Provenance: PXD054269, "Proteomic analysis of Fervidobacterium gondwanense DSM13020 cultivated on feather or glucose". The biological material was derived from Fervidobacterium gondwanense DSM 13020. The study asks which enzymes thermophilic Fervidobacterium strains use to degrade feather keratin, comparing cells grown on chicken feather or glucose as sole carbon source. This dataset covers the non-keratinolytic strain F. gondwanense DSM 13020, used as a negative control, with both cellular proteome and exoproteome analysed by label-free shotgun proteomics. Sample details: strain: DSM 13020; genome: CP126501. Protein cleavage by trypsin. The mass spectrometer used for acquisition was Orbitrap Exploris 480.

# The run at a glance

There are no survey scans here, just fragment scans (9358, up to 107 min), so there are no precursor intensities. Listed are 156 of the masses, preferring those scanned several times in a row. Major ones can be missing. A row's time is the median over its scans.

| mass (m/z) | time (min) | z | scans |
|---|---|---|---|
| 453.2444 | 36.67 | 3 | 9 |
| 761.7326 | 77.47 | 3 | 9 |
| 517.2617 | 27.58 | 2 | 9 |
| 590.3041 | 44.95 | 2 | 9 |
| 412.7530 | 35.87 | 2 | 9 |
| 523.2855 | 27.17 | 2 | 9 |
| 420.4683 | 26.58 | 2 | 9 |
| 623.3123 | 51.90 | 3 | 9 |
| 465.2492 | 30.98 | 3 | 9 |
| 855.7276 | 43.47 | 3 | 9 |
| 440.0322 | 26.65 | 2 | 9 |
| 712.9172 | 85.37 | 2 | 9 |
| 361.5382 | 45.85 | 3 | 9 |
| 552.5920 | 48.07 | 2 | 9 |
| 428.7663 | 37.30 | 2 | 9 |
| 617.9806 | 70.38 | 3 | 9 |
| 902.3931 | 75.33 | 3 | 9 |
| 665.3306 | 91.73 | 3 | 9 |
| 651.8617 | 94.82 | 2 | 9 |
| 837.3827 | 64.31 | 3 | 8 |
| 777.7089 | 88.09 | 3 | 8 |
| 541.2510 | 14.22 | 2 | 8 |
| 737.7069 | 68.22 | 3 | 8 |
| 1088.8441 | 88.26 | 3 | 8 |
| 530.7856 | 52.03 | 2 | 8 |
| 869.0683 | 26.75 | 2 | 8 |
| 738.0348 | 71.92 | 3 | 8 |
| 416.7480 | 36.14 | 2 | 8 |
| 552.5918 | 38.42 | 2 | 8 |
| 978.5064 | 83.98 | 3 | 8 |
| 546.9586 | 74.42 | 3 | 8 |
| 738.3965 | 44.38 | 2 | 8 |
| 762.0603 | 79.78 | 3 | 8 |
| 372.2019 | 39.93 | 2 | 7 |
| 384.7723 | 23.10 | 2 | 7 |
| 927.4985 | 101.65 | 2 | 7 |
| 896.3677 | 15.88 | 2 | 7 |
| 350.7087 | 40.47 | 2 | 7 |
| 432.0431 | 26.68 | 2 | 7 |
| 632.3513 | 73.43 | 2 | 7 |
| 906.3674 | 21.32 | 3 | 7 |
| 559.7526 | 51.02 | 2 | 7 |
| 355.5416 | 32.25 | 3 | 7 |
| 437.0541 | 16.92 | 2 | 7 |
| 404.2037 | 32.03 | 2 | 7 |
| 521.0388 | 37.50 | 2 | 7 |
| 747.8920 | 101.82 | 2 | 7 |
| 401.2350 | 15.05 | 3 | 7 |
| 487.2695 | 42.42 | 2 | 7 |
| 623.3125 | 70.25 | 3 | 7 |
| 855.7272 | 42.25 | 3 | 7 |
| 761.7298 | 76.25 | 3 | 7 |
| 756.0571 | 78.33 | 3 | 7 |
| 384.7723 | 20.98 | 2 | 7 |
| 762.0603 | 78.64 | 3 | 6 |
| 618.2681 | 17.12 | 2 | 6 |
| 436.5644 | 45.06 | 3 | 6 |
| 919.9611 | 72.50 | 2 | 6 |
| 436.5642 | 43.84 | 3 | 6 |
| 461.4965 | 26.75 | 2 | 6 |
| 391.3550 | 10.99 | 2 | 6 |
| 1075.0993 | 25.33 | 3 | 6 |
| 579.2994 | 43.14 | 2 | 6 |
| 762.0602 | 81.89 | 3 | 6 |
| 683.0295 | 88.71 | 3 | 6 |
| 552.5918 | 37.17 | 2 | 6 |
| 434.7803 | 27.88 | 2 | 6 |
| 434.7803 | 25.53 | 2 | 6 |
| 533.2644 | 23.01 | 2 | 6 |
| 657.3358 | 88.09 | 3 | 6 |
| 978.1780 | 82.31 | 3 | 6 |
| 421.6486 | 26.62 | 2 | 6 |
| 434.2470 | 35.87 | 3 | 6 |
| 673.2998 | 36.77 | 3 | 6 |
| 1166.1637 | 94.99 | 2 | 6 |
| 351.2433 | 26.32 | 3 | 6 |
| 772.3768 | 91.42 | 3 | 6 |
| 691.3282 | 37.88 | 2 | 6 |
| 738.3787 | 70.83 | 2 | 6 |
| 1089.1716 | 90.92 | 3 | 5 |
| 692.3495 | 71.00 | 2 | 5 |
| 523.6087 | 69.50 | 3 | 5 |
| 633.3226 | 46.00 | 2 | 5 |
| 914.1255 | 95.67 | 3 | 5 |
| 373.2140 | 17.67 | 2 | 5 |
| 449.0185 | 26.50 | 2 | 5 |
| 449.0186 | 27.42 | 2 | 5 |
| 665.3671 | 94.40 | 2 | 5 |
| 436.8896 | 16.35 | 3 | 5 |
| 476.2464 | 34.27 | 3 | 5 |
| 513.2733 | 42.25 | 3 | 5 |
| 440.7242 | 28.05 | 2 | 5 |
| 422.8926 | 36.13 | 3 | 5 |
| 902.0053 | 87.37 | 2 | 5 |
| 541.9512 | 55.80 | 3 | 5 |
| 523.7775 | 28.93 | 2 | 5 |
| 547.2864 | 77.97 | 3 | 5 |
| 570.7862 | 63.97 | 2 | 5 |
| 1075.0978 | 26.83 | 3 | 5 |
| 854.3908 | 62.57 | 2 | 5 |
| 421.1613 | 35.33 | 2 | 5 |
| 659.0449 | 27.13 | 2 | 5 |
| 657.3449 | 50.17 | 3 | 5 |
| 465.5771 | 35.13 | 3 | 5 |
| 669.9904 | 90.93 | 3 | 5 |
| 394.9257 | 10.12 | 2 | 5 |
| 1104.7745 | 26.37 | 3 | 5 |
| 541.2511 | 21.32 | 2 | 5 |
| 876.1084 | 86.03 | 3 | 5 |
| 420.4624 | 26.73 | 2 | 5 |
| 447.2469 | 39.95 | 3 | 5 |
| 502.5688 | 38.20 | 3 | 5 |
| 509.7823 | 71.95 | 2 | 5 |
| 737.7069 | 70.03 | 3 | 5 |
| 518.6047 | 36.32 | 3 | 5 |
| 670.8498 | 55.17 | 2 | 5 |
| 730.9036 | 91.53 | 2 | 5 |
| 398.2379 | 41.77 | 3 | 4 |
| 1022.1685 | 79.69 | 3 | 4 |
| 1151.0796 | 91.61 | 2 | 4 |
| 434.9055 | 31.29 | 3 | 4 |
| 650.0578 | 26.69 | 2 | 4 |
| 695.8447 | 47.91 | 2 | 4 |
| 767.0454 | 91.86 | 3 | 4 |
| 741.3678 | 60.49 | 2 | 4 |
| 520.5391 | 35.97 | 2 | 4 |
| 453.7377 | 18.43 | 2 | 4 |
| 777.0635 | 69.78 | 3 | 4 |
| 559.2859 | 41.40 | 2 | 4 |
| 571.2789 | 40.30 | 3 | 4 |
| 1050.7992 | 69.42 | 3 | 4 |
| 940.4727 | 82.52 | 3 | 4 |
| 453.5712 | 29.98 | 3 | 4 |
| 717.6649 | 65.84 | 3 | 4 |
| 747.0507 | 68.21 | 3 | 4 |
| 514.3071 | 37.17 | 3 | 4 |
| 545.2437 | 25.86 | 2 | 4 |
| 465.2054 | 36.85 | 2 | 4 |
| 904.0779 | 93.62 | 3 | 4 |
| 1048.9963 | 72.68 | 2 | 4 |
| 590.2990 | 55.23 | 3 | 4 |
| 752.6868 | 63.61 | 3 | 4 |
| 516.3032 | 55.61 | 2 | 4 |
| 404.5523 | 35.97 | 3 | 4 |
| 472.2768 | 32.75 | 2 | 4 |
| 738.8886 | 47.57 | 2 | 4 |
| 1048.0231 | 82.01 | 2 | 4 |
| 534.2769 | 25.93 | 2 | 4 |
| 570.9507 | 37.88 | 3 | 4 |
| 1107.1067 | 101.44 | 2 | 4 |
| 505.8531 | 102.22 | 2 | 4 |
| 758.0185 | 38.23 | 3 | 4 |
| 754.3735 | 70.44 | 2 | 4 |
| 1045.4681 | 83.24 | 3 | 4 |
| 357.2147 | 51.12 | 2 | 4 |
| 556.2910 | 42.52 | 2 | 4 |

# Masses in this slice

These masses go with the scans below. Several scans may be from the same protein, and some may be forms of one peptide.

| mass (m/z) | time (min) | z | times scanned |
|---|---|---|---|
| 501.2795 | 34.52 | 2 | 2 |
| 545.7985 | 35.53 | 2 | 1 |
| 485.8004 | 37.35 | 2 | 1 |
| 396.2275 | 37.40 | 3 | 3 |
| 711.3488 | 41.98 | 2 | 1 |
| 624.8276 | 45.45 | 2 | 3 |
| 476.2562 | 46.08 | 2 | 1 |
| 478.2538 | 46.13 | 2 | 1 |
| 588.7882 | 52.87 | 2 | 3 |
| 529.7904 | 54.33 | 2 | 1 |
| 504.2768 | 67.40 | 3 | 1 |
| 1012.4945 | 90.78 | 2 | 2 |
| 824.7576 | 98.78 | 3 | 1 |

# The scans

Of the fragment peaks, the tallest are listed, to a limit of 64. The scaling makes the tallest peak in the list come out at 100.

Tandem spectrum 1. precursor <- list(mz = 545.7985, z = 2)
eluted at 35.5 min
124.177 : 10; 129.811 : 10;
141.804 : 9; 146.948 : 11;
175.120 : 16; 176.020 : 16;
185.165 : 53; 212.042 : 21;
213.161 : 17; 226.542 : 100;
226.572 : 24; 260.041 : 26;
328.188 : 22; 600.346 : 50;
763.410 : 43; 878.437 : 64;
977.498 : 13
Proposed sequence: LVDYPQTVR (firm, 99%)
From: NitT/TauT family transport system substrate-binding protein (SAMN02745226_00755, A0A1M7SCV3)
Peaks accounted for:
175.12,y1
185.17,a2
213.16,b2
328.19,b3
600.35,y5
763.41,y6
878.44,y7
977.50,y8

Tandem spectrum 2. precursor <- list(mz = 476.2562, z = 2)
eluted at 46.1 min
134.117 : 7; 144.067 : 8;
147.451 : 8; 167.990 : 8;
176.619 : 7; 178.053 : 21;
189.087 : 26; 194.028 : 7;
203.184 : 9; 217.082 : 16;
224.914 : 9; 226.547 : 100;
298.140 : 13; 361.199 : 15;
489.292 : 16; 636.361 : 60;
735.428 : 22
Proposed sequence: DTVFKWR (firm, 99%)
From: Ig-like domain-containing protein (SAMN02745226_01889, A0A1M7TDV6)
Peaks accounted for:
189.09,a2
217.08,b2
298.14,b3-H2O
361.20,y2
489.29,y3
636.36,y4
735.43,y5

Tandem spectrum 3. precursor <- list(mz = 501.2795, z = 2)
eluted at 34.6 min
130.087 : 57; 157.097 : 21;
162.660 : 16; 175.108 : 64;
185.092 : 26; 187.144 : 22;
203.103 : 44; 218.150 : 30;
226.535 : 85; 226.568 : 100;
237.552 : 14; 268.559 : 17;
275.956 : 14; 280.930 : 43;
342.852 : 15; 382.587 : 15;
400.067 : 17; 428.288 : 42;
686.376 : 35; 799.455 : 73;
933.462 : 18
Proposed sequence: TTLEEPLAK (firm, 99%)
From: Iron(III) transport system substrate-binding protein (SAMN02745226_00300, A0A1M7RXN2)
Peaks accounted for:
130.09,y1-NH3
175.11,a2
185.09,b2-H2O
203.10,b2
218.15,y2
428.29,y4
686.38,y6
799.46,y7

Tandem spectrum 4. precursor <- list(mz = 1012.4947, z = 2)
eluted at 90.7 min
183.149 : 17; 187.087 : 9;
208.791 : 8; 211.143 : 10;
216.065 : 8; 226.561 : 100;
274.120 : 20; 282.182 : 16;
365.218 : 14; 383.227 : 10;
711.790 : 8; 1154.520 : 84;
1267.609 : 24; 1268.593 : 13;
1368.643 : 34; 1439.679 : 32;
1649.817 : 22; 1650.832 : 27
Proposed sequence: SWTPIATLPETYYYYR (good, 90%)
From: Ig-like domain-containing protein (SAMN02745226_01889, A0A1M7TDV6)
Peaks accounted for:
183.15,internal PI-CO
211.14,internal PI
274.12,b2
282.18,internal PIA
383.23,internal TPIA
1154.52,y8
1267.61,y9
1368.64,y10
1439.68,y11
1649.82,y13
1650.83,y13+i

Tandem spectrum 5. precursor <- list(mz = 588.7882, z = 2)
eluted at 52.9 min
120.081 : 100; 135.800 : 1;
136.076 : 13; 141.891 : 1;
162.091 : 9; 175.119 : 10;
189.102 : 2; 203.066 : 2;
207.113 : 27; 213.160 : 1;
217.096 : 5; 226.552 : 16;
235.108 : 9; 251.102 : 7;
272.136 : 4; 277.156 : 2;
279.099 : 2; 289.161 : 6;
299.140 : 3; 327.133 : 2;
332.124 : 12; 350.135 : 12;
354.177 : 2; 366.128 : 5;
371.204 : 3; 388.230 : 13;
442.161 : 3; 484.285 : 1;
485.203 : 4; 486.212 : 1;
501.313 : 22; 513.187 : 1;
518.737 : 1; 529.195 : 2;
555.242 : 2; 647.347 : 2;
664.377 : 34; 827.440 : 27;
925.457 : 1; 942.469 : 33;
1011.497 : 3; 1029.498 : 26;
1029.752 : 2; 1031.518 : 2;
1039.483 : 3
Proposed sequence: FSDYYIVNR (firm, 99%)
From: Ig-like domain-containing protein (SAMN02745226_01889, A0A1M7TDV6)
Peaks accounted for:
120.08,immonium F
136.08,immonium Y
175.12,y1
203.07,internal SD
207.11,a2
213.16,internal IV
217.10,b2-H2O
235.11,b2
251.10,internal DY-CO
272.14,y2-NH3
277.16,internal YI
279.10,internal DY
289.16,y2
299.14,internal YY-CO
327.13,internal YY
332.12,b3-H2O
350.14,b3
366.13,internal SDY
371.20,y3-NH3
388.23,y3
442.16,internal DYY
484.29,y4-NH3
501.31,y4
529.20,internal SDYY
555.24,internal DYYI
647.35,y5-NH3
664.38,y5
827.44,y6
942.47,y7
1011.50,y8-H2O
1029.50,y8

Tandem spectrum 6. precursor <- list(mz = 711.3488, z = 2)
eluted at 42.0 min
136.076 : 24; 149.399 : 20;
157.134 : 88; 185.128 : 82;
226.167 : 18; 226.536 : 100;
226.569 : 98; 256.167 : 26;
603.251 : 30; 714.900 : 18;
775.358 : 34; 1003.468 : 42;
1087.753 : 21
Proposed sequence: AIAYDLANNEAEK (good, 90%)
From: Outer membrane protein assembly factor BamB, contains PQQ-like beta-propeller repeat (SAMN02745226_00771, A0A1M7SD58)
Peaks accounted for:
136.08,immonium Y
157.13,a2
185.13,b2
256.17,b3
775.36,y7
1003.47,y9

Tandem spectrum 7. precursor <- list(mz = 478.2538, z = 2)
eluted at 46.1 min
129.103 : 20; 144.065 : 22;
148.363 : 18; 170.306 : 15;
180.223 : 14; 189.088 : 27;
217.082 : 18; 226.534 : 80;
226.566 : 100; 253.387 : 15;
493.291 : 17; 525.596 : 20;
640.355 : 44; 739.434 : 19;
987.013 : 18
Compared with scan 2, this peptide measures about 4.00 Da heavier. Shared peaks include scan 2's b2. Shifted by that mass: scan 2's y3 to 493.29, y4 to 640.36, y5 to 739.43.
Proposed sequence: DTVFKW[Trp->Kynurenin]R (good, 85%) / another sequence or form (speculative, 15%)
From: Ig-like domain-containing protein (SAMN02745226_01889, A0A1M7TDV6)
Peaks accounted for:
189.09,a2
217.08,b2
493.29,y3
640.36,y4
739.43,y5

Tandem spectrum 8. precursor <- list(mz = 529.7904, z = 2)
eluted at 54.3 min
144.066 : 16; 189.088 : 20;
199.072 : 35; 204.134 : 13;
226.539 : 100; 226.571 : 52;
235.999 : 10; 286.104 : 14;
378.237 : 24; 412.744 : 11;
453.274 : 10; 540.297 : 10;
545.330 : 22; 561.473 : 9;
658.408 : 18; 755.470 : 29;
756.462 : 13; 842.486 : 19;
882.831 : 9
Proposed sequence: DTSPLLEVGK (firm, 99%)
From: Ig-like domain-containing protein (SAMN02745226_01889, A0A1M7TDV6)
Peaks accounted for:
189.09,a2
199.07,b2-H2O
204.13,y2
286.10,b3-H2O
378.24,y7^2
412.74,y8-H2O^2
453.27,internal PLLE
545.33,y5
658.41,y6
755.47,y7
842.49,y8

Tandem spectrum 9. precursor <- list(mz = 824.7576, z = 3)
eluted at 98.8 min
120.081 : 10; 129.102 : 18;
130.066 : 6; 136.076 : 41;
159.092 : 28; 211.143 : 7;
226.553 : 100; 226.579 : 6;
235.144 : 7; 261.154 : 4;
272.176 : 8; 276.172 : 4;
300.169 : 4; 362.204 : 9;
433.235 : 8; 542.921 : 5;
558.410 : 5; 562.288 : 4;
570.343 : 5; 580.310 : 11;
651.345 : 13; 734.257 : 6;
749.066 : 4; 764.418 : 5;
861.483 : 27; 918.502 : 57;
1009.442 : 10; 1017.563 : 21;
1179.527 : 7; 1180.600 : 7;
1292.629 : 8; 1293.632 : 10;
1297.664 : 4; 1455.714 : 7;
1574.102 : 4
Proposed sequence: FKDPDGYWIGLYVGPLAFATNK (firm, 99%)
From: Iron(III) transport system substrate-binding protein (SAMN02745226_00300, A0A1M7RXN2)
Peaks accounted for:
120.08,immonium F
129.10,y1-H2O
136.08,immonium Y
159.09,immonium W
211.14,internal PL
261.15,y2
272.18,internal WI-CO
276.17,b2
300.17,internal WI
362.20,y3
433.24,y4
562.29,y5-H2O
580.31,y5
651.35,y6
764.42,y7
861.48,y8
918.50,y9
1009.44,b8
1017.56,y10
1179.53,b10
1292.63,b11
1293.63,b11+i
1455.71,b12

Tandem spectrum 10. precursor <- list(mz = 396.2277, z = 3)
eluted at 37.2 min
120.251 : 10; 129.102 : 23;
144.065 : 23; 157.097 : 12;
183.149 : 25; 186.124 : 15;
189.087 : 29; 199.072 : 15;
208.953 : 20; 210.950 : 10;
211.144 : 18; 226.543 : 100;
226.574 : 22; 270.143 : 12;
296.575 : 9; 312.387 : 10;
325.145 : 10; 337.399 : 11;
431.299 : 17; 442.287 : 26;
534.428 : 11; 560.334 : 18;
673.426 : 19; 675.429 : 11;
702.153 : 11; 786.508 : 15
Relative to scan 8, this peptide measures about 128.10 Da heavier. Moved by the same mass, divided by the ion's charge: scan 8's y5 to 673.43 (y6 here), y6 to 786.51 (y7 here), y7^2 to 442.29 (y8^2 here).
Proposed sequence: DTSPLLEVGKK (firm, 99%)
From: Ig-like domain-containing protein (SAMN02745226_01889, A0A1M7TDV6)
Peaks accounted for:
129.10,y1-H2O
189.09,a2
199.07,b2-H2O
431.30,y4
442.29,y8^2
560.33,y5
673.43,y6
786.51,y7

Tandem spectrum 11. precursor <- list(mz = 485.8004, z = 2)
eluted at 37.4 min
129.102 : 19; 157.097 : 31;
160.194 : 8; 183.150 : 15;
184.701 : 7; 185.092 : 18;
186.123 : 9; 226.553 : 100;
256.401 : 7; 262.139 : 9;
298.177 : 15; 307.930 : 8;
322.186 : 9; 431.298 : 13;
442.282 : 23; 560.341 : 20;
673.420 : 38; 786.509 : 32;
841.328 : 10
Relative to scan 10, the neutral mass is about 216.08 Da lighter. Recurring here: scan 10's y4, y5, y6, y7 and y8^2.
Proposed sequence: SPLLEVGKK (firm, 99%)
From: Ig-like domain-containing protein (SAMN02745226_01889, A0A1M7TDV6)
Peaks accounted for:
129.10,y1-H2O
157.10,a2
185.09,b2
186.12,internal GK
298.18,b3
431.30,y4
442.28,y8^2
560.34,y5
673.42,y6
786.51,y7

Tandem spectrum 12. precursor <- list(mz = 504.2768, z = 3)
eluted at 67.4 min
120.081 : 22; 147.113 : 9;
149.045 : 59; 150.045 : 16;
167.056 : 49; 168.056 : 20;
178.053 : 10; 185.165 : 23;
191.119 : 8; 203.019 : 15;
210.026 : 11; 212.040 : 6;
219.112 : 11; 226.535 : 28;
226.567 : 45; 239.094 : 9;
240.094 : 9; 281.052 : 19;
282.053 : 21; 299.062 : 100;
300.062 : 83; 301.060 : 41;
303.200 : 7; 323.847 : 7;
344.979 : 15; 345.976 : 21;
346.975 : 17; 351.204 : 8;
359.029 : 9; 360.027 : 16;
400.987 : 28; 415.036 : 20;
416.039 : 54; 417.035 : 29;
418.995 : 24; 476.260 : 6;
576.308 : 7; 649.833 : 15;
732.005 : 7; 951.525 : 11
Proposed sequence: VLFAEFEKETGIK (good, 90%)
From: Iron(III) transport system substrate-binding protein (SAMN02745226_00300, A0A1M7RXN2)
Peaks accounted for:
120.08,immonium F
147.11,y1
185.17,a2
476.26,y8^2
576.31,y10^2
649.83,y11^2
951.53,y8

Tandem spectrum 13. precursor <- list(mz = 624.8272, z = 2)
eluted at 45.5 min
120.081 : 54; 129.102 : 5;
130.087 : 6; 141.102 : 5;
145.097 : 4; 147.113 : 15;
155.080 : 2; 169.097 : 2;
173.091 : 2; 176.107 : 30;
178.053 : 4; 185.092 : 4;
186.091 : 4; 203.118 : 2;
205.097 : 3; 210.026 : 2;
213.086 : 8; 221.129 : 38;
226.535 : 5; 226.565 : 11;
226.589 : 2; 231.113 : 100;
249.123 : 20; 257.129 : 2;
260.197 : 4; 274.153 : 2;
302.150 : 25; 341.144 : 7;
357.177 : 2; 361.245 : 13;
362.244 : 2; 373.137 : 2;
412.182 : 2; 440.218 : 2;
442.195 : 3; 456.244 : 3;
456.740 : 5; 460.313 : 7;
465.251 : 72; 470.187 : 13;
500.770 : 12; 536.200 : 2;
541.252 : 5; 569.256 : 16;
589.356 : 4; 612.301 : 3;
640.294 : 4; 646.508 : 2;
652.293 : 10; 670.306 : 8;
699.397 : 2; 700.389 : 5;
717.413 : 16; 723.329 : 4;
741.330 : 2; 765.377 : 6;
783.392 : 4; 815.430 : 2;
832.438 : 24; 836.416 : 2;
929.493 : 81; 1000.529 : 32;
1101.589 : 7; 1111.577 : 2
Proposed sequence: FTAPDQEVTIK (firm, 99%)
From: Ig-like domain-containing protein (SAMN02745226_01889, A0A1M7TDV6)
Peaks accounted for:
120.08,immonium F
129.10,y1-H2O
130.09,y1-NH3
141.10,internal AP-CO
145.10,internal TA-CO
147.11,y1
155.08,internal TA-H2O
169.10,internal AP
173.09,internal TA
185.09,internal PD-CO
213.09,internal PD
221.13,a2
231.11,b2-H2O
249.12,b2
260.20,y2
302.15,b3-H2O
341.14,internal PDQ
357.18,internal QEV
361.25,y3
373.14,internal DQE
412.18,internal APDQ
456.24,y8-H2O^2
456.74,y8-NH3^2
460.31,y4
465.25,y8^2
470.19,internal PDQE
500.77,y9^2
569.26,internal PDQEV
589.36,y5
670.31,internal PDQEVT
699.40,y6-H2O
700.39,y6-NH3
717.41,y6
832.44,y7
929.49,y8
1000.53,y9

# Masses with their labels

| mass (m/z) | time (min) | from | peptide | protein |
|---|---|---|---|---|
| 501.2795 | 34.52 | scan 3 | TTLEEPLAK | Iron(III) transport system substrate-binding protein (A0A1M7RXN2) |
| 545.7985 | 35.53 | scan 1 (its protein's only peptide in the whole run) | LVDYPQTVR | NitT/TauT family transport system substrate-binding protein (A0A1M7SCV3) (rests on one peptide) |
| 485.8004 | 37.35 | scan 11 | SPLLEVGKK | Ig-like domain-containing protein (A0A1M7TDV6) |
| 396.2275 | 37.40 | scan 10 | DTSPLLEVGKK | Ig-like domain-containing protein (A0A1M7TDV6) |
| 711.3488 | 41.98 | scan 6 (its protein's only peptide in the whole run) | AIAYDLANNEAEK | Outer membrane protein assembly factor BamB, contains PQQ-like beta-propeller repeat (A0A1M7SD58) (rests on one peptide) |
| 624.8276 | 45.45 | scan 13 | FTAPDQEVTIK | Ig-like domain-containing protein (A0A1M7TDV6) |
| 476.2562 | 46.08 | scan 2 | DTVFKWR | Ig-like domain-containing protein (A0A1M7TDV6) |
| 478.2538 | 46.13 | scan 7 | DTVFKW[Trp->Kynurenin]R | Ig-like domain-containing protein (A0A1M7TDV6) |
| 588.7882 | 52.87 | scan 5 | FSDYYIVNR | Ig-like domain-containing protein (A0A1M7TDV6) |
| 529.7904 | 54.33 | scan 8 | DTSPLLEVGK | Ig-like domain-containing protein (A0A1M7TDV6) |
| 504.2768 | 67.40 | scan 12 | VLFAEFEKETGIK | Iron(III) transport system substrate-binding protein (A0A1M7RXN2) |
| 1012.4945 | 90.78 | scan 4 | SWTPIATLPETYYYYR | Ig-like domain-containing protein (A0A1M7TDV6) |
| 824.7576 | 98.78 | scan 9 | FKDPDGYWIGLYVGPLAFATNK | Iron(III) transport system substrate-binding protein (A0A1M7RXN2) |

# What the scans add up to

- Scans 2, 4, 5, 7, 8, 10, 11 and 13: 7 peptides of Ig-like domain-containing protein (SAMN02745226_01889, A0A1M7TDV6). These scans cover residues 509-535, 580-586 and 636-655 of its 742 residues.
- Scans 3, 9 and 12: 3 peptides of Iron(III) transport system substrate-binding protein (SAMN02745226_00300, A0A1M7RXN2). These scans cover residues 26-47 and 106-127 of its 327 residues.